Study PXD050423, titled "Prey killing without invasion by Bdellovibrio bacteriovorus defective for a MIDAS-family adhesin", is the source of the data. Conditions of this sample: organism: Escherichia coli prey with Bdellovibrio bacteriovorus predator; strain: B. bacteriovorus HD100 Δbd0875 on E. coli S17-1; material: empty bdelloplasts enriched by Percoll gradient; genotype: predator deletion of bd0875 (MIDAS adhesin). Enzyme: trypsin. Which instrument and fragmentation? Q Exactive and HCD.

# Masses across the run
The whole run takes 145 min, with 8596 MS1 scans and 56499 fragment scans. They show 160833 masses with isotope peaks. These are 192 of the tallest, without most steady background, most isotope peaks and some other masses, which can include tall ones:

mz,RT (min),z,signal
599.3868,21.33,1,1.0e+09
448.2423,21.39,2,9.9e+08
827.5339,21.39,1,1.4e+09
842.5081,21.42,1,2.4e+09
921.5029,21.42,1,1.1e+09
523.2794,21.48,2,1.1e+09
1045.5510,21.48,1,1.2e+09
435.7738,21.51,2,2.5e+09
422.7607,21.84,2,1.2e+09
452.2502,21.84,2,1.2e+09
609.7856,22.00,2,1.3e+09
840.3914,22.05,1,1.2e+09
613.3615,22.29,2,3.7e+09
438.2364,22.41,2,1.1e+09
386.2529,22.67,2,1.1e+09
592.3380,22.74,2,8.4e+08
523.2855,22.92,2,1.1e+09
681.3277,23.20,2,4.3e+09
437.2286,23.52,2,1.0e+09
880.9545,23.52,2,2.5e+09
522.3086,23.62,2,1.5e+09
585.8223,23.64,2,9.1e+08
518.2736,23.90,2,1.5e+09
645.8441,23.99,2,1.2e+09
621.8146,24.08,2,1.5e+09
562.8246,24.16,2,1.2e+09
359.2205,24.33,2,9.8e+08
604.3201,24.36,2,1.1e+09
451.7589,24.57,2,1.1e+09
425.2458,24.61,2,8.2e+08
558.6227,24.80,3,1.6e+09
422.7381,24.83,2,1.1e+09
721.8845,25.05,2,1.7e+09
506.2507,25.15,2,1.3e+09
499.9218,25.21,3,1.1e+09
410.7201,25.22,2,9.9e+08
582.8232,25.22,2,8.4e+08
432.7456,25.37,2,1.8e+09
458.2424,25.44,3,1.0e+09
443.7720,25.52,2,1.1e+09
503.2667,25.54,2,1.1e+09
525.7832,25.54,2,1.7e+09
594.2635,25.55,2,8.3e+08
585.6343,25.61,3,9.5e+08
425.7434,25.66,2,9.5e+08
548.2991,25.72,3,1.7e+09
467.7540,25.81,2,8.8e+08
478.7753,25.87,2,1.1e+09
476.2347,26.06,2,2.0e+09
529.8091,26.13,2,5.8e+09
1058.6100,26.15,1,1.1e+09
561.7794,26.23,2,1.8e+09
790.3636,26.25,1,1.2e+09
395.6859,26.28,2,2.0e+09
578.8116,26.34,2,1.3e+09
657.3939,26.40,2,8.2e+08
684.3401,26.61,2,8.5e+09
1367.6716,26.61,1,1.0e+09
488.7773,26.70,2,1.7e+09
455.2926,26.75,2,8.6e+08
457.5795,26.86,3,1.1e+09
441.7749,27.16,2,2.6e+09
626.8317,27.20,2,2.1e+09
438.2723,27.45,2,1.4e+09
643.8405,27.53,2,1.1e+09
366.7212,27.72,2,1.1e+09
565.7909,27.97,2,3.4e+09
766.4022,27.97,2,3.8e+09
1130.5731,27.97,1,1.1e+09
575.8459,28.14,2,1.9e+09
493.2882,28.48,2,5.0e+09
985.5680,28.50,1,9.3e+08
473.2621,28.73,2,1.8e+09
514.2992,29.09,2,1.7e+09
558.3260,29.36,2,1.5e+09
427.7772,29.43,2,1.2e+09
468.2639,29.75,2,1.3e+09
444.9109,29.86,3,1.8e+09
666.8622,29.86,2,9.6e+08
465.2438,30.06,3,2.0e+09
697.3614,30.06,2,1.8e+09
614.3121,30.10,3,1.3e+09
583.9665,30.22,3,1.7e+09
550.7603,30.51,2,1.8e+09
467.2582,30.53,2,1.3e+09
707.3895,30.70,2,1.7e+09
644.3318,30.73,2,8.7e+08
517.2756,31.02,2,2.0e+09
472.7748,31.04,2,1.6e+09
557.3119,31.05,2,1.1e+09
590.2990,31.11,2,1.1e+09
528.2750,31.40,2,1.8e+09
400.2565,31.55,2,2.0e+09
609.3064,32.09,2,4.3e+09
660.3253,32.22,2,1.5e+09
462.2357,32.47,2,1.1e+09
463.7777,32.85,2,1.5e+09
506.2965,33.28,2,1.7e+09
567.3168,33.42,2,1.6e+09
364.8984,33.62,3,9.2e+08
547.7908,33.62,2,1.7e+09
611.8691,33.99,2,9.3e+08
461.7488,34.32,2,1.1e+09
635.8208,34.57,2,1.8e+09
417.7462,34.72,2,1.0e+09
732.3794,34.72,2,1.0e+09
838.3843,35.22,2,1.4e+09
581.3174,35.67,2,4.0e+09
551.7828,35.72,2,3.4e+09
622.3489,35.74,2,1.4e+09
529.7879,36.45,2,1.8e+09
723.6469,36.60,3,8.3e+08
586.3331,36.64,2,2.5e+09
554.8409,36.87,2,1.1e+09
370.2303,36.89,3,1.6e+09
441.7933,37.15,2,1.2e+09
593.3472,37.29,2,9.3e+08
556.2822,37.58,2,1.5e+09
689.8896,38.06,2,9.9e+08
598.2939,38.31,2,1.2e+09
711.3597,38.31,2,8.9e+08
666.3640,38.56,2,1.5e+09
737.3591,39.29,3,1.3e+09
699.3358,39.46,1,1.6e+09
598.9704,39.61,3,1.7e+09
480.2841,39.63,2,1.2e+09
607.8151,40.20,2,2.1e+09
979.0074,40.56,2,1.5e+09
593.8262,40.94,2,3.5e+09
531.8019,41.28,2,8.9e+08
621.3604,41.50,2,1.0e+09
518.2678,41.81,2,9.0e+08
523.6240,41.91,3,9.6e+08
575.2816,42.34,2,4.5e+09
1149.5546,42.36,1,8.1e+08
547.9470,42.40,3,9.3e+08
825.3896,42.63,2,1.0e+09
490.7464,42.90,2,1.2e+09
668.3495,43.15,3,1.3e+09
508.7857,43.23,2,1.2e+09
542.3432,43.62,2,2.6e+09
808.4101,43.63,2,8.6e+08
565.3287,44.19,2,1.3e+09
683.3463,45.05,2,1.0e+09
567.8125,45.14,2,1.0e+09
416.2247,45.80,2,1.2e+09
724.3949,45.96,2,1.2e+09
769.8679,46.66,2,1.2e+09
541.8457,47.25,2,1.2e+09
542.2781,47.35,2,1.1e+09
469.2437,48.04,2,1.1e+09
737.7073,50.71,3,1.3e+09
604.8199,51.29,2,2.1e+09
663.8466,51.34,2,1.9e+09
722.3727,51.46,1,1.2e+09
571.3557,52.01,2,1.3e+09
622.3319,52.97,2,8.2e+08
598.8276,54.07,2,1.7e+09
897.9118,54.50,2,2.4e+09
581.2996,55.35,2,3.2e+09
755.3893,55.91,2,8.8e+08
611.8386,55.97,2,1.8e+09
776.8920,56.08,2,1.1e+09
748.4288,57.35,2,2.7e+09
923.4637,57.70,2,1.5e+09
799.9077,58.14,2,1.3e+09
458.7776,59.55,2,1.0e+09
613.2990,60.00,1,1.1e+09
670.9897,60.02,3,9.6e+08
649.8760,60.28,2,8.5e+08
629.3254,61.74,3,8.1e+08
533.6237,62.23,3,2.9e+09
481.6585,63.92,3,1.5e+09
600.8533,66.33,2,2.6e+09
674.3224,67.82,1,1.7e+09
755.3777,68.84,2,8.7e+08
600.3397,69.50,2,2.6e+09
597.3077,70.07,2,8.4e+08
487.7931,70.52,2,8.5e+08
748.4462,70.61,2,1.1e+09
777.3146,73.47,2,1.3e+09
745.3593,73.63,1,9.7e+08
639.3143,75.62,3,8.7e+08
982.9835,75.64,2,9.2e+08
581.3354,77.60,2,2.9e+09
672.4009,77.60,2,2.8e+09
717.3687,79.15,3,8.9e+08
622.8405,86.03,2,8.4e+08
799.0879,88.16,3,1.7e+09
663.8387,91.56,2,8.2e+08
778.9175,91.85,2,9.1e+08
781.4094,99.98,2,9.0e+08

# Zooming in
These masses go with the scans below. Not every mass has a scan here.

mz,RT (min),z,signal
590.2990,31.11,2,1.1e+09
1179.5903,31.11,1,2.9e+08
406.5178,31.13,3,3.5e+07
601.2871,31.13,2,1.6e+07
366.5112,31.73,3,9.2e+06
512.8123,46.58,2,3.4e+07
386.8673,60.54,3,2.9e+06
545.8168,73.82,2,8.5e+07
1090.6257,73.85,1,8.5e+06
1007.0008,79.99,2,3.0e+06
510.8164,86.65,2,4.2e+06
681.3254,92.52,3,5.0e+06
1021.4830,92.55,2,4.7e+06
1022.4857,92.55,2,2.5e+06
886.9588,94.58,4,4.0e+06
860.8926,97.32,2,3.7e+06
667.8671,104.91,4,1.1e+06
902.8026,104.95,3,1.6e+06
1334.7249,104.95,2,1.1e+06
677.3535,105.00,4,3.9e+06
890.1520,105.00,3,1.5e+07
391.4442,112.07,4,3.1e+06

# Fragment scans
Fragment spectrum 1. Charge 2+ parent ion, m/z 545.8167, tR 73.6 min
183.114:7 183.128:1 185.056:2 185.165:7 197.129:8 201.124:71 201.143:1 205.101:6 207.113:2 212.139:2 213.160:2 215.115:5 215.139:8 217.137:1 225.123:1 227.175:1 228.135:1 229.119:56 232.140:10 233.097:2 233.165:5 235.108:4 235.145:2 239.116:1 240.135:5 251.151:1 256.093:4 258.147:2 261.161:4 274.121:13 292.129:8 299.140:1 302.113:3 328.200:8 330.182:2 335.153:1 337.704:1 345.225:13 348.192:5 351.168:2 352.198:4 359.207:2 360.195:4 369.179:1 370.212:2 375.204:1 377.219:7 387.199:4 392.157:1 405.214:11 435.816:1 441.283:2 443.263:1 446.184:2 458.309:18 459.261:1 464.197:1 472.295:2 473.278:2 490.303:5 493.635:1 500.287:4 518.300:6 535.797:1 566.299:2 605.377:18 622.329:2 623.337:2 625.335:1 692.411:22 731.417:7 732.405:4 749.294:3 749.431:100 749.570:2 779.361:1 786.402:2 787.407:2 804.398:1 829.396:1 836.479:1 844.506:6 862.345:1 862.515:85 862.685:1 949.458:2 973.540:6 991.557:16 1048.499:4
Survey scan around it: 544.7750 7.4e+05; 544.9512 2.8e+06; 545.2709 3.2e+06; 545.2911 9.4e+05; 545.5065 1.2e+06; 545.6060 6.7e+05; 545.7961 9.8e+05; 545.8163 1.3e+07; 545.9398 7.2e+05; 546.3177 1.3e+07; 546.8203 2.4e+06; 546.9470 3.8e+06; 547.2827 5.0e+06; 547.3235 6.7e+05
Best hit: VEIGSFLLGR
Probability correct: 0.99
Labelled peaks: 201.124 is a2, 207.113 is internal SF-CO, 215.115 is y2-NH3, 227.175 is internal LL, 229.119 is b2, 232.140 is y2, 233.165 is internal FL-CO, 235.108 is internal SF, 240.135 is internal IGS-H2O, 258.147 is internal IGS, 261.161 is internal FL, 274.121 is internal GSF-H2O, 292.129 is internal GSF, 328.200 is y3-NH3, 330.182 is internal SFL-H2O, 337.704 is y6-H2O^2, 345.225 is y3, 348.192 is internal SFL, 405.214 is internal IGSF, 441.283 is y4-NH3, 458.309 is y4, 605.377 is y5, 692.411 is y6, 731.417 is y7-H2O, 732.405 is y7-NH3, 749.431 is y7, 844.506 is y8-H2O, 862.515 is y8, 973.540 is y9-H2O, 991.557 is y9

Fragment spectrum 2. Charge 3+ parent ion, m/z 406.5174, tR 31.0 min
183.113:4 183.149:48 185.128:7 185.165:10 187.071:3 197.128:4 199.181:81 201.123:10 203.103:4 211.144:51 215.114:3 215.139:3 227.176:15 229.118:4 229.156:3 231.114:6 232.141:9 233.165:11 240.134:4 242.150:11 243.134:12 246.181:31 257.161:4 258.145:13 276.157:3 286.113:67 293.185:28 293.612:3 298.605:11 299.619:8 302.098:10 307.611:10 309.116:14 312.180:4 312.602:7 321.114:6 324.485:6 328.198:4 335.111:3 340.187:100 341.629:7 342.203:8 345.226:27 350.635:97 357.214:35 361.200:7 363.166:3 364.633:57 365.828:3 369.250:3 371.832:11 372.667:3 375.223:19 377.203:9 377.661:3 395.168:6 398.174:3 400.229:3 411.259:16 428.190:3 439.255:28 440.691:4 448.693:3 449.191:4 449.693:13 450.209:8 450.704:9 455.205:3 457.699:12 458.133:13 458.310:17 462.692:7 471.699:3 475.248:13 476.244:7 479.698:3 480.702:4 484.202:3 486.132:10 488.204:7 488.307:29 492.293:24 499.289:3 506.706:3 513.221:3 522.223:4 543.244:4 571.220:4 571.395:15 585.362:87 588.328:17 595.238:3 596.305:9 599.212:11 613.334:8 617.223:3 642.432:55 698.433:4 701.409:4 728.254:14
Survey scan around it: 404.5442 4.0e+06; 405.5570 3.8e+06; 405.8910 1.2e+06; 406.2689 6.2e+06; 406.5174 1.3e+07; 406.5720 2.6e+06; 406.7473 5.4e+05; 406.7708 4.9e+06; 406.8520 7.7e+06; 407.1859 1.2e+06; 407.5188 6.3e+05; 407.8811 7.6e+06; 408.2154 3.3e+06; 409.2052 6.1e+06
Best hit: unassigned

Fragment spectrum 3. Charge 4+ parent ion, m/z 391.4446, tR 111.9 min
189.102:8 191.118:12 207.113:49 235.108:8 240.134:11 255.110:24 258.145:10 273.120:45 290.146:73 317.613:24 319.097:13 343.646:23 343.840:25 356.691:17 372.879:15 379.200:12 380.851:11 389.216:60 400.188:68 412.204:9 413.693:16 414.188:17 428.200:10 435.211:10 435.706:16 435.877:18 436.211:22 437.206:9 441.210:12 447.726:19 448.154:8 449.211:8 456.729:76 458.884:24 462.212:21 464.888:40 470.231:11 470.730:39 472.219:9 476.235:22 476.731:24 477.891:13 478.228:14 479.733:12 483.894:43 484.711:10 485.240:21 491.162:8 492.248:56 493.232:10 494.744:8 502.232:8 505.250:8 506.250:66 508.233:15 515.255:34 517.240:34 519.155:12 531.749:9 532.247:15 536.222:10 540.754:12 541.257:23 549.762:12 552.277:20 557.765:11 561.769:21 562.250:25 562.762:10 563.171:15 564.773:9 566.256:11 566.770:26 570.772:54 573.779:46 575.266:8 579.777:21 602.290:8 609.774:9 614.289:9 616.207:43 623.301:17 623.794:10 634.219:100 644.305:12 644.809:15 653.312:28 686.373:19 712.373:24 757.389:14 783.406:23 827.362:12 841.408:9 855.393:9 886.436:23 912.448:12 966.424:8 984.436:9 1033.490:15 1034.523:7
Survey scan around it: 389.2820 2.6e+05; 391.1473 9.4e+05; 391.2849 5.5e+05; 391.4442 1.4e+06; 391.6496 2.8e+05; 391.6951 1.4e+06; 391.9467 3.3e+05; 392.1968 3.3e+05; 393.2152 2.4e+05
Best hit: unidentified

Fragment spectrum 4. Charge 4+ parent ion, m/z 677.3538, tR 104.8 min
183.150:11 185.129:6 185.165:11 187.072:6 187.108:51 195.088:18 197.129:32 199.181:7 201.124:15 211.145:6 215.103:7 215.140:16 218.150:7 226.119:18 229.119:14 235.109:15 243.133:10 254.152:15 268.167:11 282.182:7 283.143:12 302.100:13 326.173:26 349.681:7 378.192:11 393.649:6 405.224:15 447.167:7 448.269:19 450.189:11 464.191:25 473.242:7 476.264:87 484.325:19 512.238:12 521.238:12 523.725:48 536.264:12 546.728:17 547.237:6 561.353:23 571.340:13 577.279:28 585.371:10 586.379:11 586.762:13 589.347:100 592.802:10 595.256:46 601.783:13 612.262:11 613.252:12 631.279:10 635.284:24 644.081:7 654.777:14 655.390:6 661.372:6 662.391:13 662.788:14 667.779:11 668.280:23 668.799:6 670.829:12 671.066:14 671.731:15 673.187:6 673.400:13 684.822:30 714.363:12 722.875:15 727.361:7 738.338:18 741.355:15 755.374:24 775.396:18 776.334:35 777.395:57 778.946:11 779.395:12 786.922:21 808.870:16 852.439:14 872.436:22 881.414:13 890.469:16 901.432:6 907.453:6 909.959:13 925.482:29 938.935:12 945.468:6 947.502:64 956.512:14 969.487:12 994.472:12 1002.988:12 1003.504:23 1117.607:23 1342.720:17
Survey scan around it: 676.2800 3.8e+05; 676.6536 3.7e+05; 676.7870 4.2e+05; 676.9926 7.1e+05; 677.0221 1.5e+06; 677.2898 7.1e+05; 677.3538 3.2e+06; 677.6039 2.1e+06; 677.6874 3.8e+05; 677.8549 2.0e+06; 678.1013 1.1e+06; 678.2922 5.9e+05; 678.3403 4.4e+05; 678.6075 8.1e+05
Best hit: HGPLALIDADMPVIVVAPNNELLEK plus a calcium ion in place of two protons (+37.947 Da), site not determined
Probability correct: 0.90
Labelled peaks: 195.088 is b2, 268.167 is internal GPL, 282.182 is internal PLA, 283.143 is internal APN, 405.224 is b4, 448.269 is a5, 476.264 is b5, 512.238 is b10-H2O^2, 521.238 is b10^2, 561.353 is a6, 571.340 is b6-H2O, 586.762 is b11^2, 589.347 is b6, 635.284 is b12^2, 661.372 is y12-NH3^2, 684.822 is b13^2, 741.355 is b14^2, 901.432 is y16-NH3^2, 909.959 is y16^2, 945.468 is y17^2, 956.512 is y8, 994.472 is y18-NH3^2, 1002.988 is y18^2

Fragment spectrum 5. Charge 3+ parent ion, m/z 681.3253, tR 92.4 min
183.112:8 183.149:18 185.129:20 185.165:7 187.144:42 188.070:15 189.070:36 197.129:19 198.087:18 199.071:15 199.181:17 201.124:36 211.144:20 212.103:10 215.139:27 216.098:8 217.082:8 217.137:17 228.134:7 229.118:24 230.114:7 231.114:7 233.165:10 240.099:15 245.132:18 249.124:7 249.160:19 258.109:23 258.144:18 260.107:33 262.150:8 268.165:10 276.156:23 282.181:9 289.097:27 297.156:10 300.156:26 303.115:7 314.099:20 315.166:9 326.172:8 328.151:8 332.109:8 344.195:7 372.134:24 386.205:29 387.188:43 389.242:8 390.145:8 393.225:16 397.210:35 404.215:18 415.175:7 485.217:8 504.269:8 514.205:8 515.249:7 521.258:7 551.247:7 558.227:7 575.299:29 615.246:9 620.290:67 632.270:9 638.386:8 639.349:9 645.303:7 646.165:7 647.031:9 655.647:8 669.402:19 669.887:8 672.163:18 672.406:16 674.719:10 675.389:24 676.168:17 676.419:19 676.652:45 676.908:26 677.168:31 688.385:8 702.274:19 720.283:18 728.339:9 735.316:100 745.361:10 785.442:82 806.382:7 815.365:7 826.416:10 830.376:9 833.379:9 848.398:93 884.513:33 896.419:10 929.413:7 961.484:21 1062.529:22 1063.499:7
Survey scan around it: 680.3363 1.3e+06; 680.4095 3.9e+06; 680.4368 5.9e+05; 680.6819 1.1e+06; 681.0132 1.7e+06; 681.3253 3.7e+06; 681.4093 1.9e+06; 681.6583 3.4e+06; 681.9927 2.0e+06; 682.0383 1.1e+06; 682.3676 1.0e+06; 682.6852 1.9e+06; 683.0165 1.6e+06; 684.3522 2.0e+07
Best hit: GMAAC[Carbamidomethyl]QTLFTILDSEQEK
Probability correct: 0.99
Labelled peaks: 189.070 is b2, 258.144 is y2-H2O, 260.107 is b3, 276.156 is y2, 303.115 is internal AAC[Carbamidomethyl], 314.099 is internal DSE-H2O, 332.109 is internal DSE, 372.134 is internal C[Carbamidomethyl]QT-H2O, 386.205 is y3-H2O, 387.188 is y3-NH3, 390.145 is internal C[Carbamidomethyl]QT, 404.215 is y3, 515.249 is y4-H2O, 620.290 is y5, 702.274 is b7-H2O, 720.283 is b7, 735.316 is y6, 848.398 is y7, 961.484 is y8, 1062.529 is y9

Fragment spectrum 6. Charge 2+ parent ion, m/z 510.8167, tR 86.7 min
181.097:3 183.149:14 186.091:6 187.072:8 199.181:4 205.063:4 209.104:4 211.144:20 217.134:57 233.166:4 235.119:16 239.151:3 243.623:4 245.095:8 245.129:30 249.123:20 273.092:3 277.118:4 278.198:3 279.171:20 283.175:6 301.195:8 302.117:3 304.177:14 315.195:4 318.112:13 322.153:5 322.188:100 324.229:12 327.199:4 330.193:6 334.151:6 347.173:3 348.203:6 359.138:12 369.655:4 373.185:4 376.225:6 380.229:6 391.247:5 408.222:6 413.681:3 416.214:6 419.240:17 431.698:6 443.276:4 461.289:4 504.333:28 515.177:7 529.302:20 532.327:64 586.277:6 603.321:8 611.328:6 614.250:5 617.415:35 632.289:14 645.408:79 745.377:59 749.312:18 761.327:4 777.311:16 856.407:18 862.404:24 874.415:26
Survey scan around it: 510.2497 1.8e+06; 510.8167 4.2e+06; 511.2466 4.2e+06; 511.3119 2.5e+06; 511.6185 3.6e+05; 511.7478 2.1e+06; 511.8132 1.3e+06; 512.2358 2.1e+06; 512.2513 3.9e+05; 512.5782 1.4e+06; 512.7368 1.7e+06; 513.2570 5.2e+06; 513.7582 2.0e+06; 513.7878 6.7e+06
Best hit: LAHPIIPFI
Probability correct: 0.98
Labelled peaks: 279.171 is y2, 304.177 is b3-H2O, 322.188 is b3, 324.229 is internal PII, 348.203 is internal HPI, 376.225 is y3, 391.247 is a4, 419.240 is b4, 461.289 is internal HPII, 504.333 is a5, 532.327 is b5, 617.415 is a6, 645.408 is b6

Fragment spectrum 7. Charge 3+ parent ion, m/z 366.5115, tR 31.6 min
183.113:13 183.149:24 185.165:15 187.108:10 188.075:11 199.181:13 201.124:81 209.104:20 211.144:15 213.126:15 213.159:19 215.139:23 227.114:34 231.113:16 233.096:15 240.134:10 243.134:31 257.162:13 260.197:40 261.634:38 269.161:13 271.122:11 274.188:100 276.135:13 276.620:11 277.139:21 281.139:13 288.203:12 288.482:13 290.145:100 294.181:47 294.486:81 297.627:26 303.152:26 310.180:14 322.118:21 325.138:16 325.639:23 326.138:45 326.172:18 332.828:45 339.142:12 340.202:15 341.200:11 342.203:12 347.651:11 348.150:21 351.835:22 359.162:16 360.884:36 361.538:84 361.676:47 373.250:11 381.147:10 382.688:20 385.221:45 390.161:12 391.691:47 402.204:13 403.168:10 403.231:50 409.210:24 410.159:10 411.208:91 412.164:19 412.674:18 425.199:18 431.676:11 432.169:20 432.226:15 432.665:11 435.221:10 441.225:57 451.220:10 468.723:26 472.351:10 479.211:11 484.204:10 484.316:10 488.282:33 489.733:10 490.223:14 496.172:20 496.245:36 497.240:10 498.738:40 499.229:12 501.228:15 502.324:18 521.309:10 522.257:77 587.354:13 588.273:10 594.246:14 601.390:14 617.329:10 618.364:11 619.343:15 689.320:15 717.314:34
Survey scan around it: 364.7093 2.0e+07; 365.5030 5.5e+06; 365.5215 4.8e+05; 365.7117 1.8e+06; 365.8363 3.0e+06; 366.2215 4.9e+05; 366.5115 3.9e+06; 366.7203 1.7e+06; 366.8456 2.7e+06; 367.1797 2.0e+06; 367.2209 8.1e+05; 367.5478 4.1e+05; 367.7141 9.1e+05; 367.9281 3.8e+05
Best hit: TDVLIDEVR with a calcium ion in place of two protons (+37.947 Da) (unlocalised)
Probability correct: 0.90
Labelled peaks: 257.162 is y2-NH3, 274.188 is y2, 294.486 is y7^3, 332.828 is y8^3, 382.688 is y6-H2O^2, 385.221 is y3-H2O, 391.691 is y6^2, 403.231 is y3, 441.225 is y7^2, 489.733 is y8-H2O^2, 490.223 is y8-NH3^2, 498.738 is y8^2

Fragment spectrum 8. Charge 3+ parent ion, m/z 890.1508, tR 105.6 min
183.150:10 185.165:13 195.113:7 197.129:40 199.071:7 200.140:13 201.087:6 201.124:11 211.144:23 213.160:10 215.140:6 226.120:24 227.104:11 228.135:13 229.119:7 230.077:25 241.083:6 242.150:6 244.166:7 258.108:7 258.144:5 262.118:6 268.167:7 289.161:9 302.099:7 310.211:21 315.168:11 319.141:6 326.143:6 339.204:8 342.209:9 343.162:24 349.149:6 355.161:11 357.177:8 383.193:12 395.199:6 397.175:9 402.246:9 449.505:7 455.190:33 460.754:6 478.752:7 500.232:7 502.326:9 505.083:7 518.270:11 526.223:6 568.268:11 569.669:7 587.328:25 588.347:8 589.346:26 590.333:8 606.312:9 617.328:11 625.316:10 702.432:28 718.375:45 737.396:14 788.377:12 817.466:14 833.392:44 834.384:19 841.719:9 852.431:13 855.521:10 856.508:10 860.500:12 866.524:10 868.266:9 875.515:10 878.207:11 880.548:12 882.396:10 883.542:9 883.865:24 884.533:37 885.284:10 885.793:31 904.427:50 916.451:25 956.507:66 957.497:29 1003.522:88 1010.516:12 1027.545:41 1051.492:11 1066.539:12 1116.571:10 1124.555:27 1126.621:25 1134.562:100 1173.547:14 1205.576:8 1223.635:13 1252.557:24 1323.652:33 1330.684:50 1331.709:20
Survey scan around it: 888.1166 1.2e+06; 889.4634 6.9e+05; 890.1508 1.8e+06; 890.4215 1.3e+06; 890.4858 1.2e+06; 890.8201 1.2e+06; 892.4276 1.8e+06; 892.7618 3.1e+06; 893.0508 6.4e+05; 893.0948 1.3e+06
Best hit: HGPLALIDADMPVIVVAPNNELLEK
Probability correct: 0.90
Labelled peaks: 258.144 is y2-H2O, 268.167 is internal GPL, 302.099 is internal DAD, 310.211 is internal PVI, 339.204 is internal GPLA, 357.177 is internal NEL, 455.190 is internal PNNE, 478.752 is y8^2, 502.326 is y4, 589.346 is b6, 702.432 is b7, 817.466 is b8, 956.507 is y8, 1003.522 is b10, 1010.516 is y9-NH3, 1027.545 is y9, 1126.621 is y10, 1134.562 is b11, 1330.684 is b13

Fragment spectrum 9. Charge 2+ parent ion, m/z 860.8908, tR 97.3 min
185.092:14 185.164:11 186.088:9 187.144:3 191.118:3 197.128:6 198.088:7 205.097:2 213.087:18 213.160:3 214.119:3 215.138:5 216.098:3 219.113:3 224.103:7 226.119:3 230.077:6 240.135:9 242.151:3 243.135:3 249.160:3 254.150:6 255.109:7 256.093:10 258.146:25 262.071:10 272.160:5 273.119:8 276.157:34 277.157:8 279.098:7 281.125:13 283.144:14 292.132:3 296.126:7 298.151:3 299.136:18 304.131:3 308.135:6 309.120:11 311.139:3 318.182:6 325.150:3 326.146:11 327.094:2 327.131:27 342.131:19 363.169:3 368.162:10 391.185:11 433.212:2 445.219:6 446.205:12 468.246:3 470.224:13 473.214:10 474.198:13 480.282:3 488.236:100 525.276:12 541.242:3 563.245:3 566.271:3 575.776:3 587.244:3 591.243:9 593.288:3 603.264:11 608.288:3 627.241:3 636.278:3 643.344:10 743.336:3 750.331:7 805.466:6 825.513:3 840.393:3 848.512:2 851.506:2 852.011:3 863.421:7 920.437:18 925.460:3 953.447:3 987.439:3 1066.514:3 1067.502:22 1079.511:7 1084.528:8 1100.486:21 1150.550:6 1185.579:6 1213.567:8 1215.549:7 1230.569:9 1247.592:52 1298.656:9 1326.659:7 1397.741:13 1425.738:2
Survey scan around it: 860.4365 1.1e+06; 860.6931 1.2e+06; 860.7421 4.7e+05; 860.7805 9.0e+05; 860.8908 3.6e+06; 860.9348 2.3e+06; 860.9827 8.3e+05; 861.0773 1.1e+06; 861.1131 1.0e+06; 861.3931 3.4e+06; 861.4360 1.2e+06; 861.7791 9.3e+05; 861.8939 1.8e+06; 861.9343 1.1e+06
Best hit: QGSAFYFGLFDPDEK
Probability correct: 0.90
Labelled peaks: 185.092 is internal DP-CO, 186.088 is b2, 191.118 is internal AF-CO, 198.088 is internal GSA-H2O, 205.097 is internal FG, 213.087 is internal DP, 216.098 is internal GSA, 219.113 is internal AF, 255.109 is b3-H2O, 256.093 is b3-NH3, 258.146 is y2-H2O, 273.119 is b3, 276.157 is y2, 283.144 is internal FY-CO, 311.139 is internal FY, 318.182 is internal FGL, 326.146 is b4-H2O, 327.131 is b4-NH3, 342.131 is internal PDE, 363.169 is internal GSAF, 368.162 is internal YFG, 391.185 is y3, 433.212 is internal GLFD, 470.224 is y4-H2O, 473.214 is b5-H2O, 474.198 is b5-NH3, 488.236 is y4, 603.264 is y5, 636.278 is b6-H2O, 750.331 is y6, 863.421 is y7, 920.437 is y8, 953.447 is b9-H2O, 1067.502 is y9, 1215.549 is b11-H2O, 1230.569 is y10

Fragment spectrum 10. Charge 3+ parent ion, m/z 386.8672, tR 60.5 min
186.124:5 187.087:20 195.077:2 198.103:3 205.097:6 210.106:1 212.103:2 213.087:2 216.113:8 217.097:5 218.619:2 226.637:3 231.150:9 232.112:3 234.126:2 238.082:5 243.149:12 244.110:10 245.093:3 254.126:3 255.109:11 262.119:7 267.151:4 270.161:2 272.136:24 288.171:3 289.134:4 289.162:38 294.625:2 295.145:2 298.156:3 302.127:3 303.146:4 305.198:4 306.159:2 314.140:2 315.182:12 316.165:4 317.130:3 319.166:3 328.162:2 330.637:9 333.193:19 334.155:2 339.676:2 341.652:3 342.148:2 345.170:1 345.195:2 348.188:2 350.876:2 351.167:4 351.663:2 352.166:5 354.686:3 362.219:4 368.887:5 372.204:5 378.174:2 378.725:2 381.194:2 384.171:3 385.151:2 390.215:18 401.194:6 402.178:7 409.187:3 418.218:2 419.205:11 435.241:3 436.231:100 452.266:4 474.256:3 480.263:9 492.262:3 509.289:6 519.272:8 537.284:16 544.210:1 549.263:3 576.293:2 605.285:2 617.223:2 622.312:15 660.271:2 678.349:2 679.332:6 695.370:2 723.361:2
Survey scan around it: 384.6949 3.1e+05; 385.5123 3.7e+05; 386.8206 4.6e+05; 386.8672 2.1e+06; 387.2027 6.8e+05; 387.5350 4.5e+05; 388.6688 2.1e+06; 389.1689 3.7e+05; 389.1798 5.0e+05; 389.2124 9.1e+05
Best hit: KGFFGWFNR
Probability correct: 0.99
Labelled peaks: 186.124 is b2, 205.097 is internal GF, 210.106 is y3-NH3^2, 216.113 is internal GW-CO, 218.619 is y3^2, 234.126 is internal FN-CO, 244.110 is internal GW, 262.119 is internal FN, 267.151 is internal FF-CO, 272.136 is y2-NH3, 289.162 is y2, 295.145 is internal FF, 303.146 is y4-NH3^2, 305.198 is a3, 306.159 is internal WF-CO, 315.182 is b3-H2O, 316.165 is b3-NH3, 333.193 is b3, 334.155 is internal WF, 352.166 is internal GFF, 381.194 is precursor-NH3^3, 409.187 is internal GFFG, 418.218 is y3-H2O, 419.205 is y3-NH3, 436.231 is y3, 452.266 is a4, 480.263 is b4, 509.289 is a5, 519.272 is b5-H2O, 537.284 is b5, 605.285 is y4-NH3, 622.312 is y4, 679.332 is y5, 695.370 is a6, 723.361 is b6

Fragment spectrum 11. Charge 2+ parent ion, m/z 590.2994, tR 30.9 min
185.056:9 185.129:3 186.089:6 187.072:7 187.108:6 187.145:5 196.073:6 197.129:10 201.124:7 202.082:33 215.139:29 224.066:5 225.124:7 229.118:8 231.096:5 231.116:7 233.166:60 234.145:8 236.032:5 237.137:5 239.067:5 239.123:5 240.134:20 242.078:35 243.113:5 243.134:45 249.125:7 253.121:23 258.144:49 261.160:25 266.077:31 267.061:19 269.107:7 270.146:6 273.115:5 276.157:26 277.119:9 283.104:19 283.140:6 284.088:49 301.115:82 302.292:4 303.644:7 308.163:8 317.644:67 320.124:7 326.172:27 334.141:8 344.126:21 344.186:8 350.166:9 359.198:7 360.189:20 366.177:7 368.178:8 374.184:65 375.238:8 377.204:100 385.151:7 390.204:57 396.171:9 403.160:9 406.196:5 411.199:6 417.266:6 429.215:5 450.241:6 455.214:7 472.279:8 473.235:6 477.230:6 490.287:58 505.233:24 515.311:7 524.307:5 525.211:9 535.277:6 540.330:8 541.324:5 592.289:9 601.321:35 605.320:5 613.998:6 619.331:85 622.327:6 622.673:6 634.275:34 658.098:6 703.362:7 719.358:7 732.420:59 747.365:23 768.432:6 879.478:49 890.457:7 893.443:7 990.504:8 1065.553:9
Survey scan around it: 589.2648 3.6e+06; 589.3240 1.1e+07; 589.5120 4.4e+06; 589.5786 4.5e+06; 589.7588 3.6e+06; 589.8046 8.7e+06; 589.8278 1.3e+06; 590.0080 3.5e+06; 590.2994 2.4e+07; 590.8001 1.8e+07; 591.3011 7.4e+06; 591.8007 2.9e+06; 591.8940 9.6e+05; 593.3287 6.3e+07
Best hit: NGEFIEITEK
Probability correct: 0.99
Labelled peaks: 258.144 is y2-H2O, 273.115 is a3, 276.157 is y2, 283.104 is b3-H2O, 284.088 is b3-NH3, 301.115 is b3, 334.141 is internal GEF, 359.198 is y3-H2O, 377.204 is y3, 390.204 is internal EFI, 472.279 is y4-H2O, 490.287 is y4, 601.321 is y5-H2O, 619.331 is y5, 732.420 is y6, 879.478 is y7, 990.504 is y8-H2O, 1065.553 is y9

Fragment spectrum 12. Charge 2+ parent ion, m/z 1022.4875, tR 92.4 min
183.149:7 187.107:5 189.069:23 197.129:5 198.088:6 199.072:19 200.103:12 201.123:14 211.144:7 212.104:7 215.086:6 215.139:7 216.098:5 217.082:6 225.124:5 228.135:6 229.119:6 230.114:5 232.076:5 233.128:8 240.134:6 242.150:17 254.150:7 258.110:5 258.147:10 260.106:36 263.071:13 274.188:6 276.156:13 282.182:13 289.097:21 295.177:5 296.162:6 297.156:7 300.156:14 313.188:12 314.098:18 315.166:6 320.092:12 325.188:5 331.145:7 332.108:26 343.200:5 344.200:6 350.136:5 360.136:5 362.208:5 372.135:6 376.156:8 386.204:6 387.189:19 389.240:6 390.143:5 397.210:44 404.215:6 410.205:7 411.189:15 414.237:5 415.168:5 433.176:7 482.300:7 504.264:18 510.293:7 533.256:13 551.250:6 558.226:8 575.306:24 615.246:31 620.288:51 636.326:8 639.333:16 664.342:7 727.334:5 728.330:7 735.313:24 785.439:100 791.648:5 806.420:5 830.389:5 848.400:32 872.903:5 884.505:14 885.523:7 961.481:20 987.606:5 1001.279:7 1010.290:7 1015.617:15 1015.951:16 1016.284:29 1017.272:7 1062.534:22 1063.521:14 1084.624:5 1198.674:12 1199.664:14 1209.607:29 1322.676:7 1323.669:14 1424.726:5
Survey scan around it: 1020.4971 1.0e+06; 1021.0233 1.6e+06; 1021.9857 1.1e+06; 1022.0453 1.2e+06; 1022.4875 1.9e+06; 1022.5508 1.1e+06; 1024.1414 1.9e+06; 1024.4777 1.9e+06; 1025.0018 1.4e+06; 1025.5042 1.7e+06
Best hit: GMAAC[Carbamidomethyl]QTLFTILDSEQEK with an M+2 precursor
Probability correct: 0.99
Labelled peaks: 189.069 is b2, 258.147 is y2-H2O, 260.106 is b3, 276.156 is y2, 314.098 is internal DSE-H2O, 325.188 is internal QTL-H2O, 331.145 is b4, 332.108 is internal DSE, 343.200 is internal QTL, 344.200 is internal TLF-H2O, 360.136 is internal AC[Carbamidomethyl]Q, 362.208 is internal TLF, 372.135 is internal C[Carbamidomethyl]QT-H2O, 386.204 is y3-H2O, 387.189 is y3-NH3, 390.143 is internal C[Carbamidomethyl]QT, 404.215 is y3, 533.256 is y4, 620.288 is y5, 735.313 is y6, 830.389 is y7-H2O, 848.400 is y7, 961.481 is y8, 1062.534 is y9, 1209.607 is y10, 1322.676 is y11, 1323.669 is y11+i

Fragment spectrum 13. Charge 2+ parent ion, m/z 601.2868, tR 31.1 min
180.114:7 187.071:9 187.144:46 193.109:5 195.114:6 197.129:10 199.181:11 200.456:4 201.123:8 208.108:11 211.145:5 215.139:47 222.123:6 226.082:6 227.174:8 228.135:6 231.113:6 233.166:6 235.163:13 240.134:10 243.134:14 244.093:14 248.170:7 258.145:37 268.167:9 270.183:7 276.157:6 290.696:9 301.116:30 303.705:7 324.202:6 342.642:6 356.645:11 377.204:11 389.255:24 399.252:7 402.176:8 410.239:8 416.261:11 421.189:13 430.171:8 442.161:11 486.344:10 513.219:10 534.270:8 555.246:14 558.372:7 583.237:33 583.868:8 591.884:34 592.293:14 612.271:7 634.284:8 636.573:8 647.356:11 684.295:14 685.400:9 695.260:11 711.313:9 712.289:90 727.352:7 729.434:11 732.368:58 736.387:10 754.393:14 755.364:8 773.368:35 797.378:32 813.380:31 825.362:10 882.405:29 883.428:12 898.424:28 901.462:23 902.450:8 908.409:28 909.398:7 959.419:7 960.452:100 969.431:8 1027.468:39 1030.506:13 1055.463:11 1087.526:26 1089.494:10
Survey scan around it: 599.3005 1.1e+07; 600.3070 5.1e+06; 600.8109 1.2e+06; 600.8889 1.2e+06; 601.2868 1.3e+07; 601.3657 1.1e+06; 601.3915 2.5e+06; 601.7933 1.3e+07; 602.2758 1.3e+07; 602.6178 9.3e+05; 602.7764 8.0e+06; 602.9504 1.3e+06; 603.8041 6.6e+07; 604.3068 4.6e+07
Relative to scan 11, this peptide measures about 21.97 Da heavier. Shared peaks include scan 11's b3, y2 and y3. Moved by the same mass: scan 11's y6 to 754.393, y7 to 901.462, y9 to 1087.526.
Best hit: NGEFIEITEK with a sodium ion in place of a proton (+21.982 Da) (unlocalised)
Probability correct: 0.90
Labelled peaks: 258.145 is y2-H2O, 276.157 is y2, 301.116 is b3, 377.204 is y3, 430.171 is b4-H2O, 684.295 is a6, 695.260 is b6-NH3, 712.289 is b6, 736.387 is y6-H2O, 754.393 is y6, 901.462 is y7, 908.409 is b8-H2O, 909.398 is b8-NH3, 1027.468 is a9, 1030.506 is y8, 1055.463 is b9, 1087.526 is y9

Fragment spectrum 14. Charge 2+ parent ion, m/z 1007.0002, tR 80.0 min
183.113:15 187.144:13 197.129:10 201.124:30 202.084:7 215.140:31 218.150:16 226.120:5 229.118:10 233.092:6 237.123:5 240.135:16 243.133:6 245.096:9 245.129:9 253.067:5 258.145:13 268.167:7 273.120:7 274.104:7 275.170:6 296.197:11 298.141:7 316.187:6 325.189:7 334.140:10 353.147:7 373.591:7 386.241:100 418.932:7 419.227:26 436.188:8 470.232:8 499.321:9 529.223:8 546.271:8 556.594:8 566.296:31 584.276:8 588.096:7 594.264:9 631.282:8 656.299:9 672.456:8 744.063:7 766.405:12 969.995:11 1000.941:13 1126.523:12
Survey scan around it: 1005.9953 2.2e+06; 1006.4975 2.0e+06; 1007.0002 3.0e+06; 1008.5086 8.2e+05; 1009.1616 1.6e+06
Best hit: VTLTGDANLDMNSLFGSQK with an M+2 precursor
Probability correct: 0.90
Labelled peaks: 183.113 is b2-H2O, 201.124 is b2, 258.145 is y2-NH3, 273.120 is internal GSQ, 274.104 is internal TGD, 275.170 is y2, 296.197 is b3-H2O, 316.187 is internal TLT, 419.227 is y4, 566.296 is y5, 766.405 is y7, 1126.523 is y10

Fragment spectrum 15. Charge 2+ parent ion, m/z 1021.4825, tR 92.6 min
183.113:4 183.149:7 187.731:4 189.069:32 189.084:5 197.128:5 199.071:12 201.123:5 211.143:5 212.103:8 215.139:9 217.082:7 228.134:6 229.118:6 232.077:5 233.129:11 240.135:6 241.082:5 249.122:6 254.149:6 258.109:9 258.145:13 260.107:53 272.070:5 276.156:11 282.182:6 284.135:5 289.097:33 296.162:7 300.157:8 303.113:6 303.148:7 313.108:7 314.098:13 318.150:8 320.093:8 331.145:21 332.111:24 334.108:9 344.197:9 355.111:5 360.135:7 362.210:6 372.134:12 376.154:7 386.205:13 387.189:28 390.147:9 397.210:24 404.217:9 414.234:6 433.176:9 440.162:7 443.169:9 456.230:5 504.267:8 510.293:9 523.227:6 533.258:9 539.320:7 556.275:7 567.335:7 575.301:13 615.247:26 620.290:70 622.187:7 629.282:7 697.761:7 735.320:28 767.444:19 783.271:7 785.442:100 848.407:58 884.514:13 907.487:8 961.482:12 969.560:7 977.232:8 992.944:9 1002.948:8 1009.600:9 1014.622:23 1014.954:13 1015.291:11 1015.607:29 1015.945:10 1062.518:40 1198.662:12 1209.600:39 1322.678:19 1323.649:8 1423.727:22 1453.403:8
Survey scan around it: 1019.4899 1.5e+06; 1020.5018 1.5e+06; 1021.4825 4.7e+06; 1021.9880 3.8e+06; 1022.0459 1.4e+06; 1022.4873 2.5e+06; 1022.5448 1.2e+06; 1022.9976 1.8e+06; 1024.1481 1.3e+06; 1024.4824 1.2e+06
The same neutral mass as scan 5, at another charge and at about the same time. The peaks in common include that scan's b3, y2, y3, y5, y6, y7, y8 and y9.
Best hit: GMAAC[Carbamidomethyl]QTLFTILDSEQEK
Probability correct: 0.99
Labelled peaks: 189.069 is b2, 258.145 is y2-H2O, 260.107 is b3, 276.156 is y2, 303.113 is internal AAC[Carbamidomethyl], 303.148 is a4, 314.098 is internal DSE-H2O, 331.145 is b4, 332.111 is internal DSE, 344.197 is internal TLF-H2O, 360.135 is internal AC[Carbamidomethyl]Q, 362.210 is internal TLF, 372.134 is internal C[Carbamidomethyl]QT-H2O, 386.205 is y3-H2O, 387.189 is y3-NH3, 390.147 is internal C[Carbamidomethyl]QT, 404.217 is y3, 533.258 is y4, 620.290 is y5, 735.320 is y6, 848.407 is y7, 961.482 is y8, 1062.518 is y9, 1209.600 is y10, 1322.678 is y11, 1423.727 is y12

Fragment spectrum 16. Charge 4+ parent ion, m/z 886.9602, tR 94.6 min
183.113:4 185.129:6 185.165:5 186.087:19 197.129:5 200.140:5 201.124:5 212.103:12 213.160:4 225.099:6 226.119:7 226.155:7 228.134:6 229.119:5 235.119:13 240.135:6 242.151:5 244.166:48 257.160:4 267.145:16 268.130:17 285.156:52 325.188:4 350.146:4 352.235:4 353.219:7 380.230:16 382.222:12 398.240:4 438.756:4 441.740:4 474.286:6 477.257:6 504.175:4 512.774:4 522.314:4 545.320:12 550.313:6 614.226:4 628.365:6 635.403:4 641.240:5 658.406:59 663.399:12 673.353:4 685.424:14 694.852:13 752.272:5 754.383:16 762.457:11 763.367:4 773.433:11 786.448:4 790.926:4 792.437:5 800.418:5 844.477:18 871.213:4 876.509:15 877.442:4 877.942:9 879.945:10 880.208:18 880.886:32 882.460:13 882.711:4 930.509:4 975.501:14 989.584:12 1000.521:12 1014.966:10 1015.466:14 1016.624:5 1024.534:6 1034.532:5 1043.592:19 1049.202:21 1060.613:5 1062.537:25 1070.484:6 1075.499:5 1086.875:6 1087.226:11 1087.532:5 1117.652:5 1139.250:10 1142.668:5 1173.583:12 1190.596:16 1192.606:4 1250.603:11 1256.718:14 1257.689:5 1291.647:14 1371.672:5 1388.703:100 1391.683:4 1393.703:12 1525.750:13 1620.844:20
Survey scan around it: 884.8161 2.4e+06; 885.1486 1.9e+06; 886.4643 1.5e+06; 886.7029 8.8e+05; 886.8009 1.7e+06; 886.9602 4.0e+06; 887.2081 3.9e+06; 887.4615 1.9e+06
Best hit: QGVLPQRPALVNLQC[Carbamidomethyl]DIDHPTQSMADLAWLR with an M+2 precursor
Probability correct: 0.90
Alternative assignments: QGVLPQRPALVN[Deamidated]LQC[Carbamidomethyl]DIDHPTQSMADLAWLR with an M+1 precursor (0.05)
Either deamidation, or the instrument picked a heavier isotope.
Labelled peaks, assuming the first: 185.129 is internal AL, 185.165 is internal VL-CO, 186.087 is b2, 200.140 is internal NL-CO, 201.124 is internal DI-CO, 213.160 is internal VL, 226.119 is internal PQ, 228.134 is internal NL, 229.119 is internal DI, 235.119 is internal HP, 242.151 is internal LQ, 257.160 is a3, 267.145 is b3-H2O, 268.130 is b3-NH3, 285.156 is b3, 350.146 is internal DHP, 380.230 is b4-H2O, 382.222 is internal PQR, 398.240 is b4, 438.756 is b8^2, 474.286 is y3, 504.175 is internal C[Carbamidomethyl]DID, 522.314 is b10-NH3^2, 545.320 is y4, 550.313 is internal PQRPA, 628.365 is b12-H2O^2, 658.406 is y5, 663.399 is internal PQRPAL, 694.852 is y12^2, 754.383 is y13-H2O^2, 773.433 is y6, 844.477 is y7, 876.509 is b8, 877.442 is y15^2, 877.942 is y15^2+i, 930.509 is b9-NH3, 975.501 is y8, 1000.521 is b18-H2O^2, 1014.966 is y17^2, 1015.466 is y17^2+i, 1043.592 is b10-NH3, 1049.202 is y27^3, 1060.613 is b10, 1062.537 is y9, 1070.484 is y18-NH3^2, 1086.875 is y28^3, 1142.668 is b11-NH3, 1173.583 is y10-NH3, 1190.596 is y10, 1256.718 is b12-NH3, 1291.647 is y11, 1371.672 is y12-NH3, 1388.703 is y12, 1525.750 is y13, 1620.844 is y28-H2O^2

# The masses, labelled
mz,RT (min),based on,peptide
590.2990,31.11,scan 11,NGEFIEITEK
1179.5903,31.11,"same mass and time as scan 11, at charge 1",NGEFIEITEK
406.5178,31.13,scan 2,no label
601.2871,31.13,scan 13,NGEFIEITEK with a sodium ion in place of a proton (+21.982 Da) (unlocalised)
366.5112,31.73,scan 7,TDVLIDEVR + a calcium ion in place of two protons (+37.947 Da) (site open)
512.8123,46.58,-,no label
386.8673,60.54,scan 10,KGFFGWFNR
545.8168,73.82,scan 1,VEIGSFLLGR
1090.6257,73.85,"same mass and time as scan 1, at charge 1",VEIGSFLLGR
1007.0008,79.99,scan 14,VTLTGDANLDMNSLFGSQK with an M+2 precursor
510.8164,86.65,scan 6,LAHPIIPFI
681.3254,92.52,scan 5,GMAAC[Carbamidomethyl]QTLFTILDSEQEK
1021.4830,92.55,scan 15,GMAAC[Carbamidomethyl]QTLFTILDSEQEK
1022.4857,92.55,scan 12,GMAAC[Carbamidomethyl]QTLFTILDSEQEK with an M+2 precursor
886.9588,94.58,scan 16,QGVLPQRPALVNLQC[Carbamidomethyl]DIDHPTQSMADLAWLR with an M+2 precursor
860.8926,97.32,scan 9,QGSAFYFGLFDPDEK
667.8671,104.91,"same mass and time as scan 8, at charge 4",HGPLALIDADMPVIVVAPNNELLEK
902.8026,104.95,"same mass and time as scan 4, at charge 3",HGPLALIDADMPVIVVAPNNELLEK with a calcium ion in place of two protons (+37.947 Da) (unlocalised)
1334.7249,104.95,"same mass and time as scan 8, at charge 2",HGPLALIDADMPVIVVAPNNELLEK
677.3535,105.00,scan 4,HGPLALIDADMPVIVVAPNNELLEK + a calcium ion in place of two protons (+37.947 Da) (site open)
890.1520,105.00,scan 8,HGPLALIDADMPVIVVAPNNELLEK
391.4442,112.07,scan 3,no label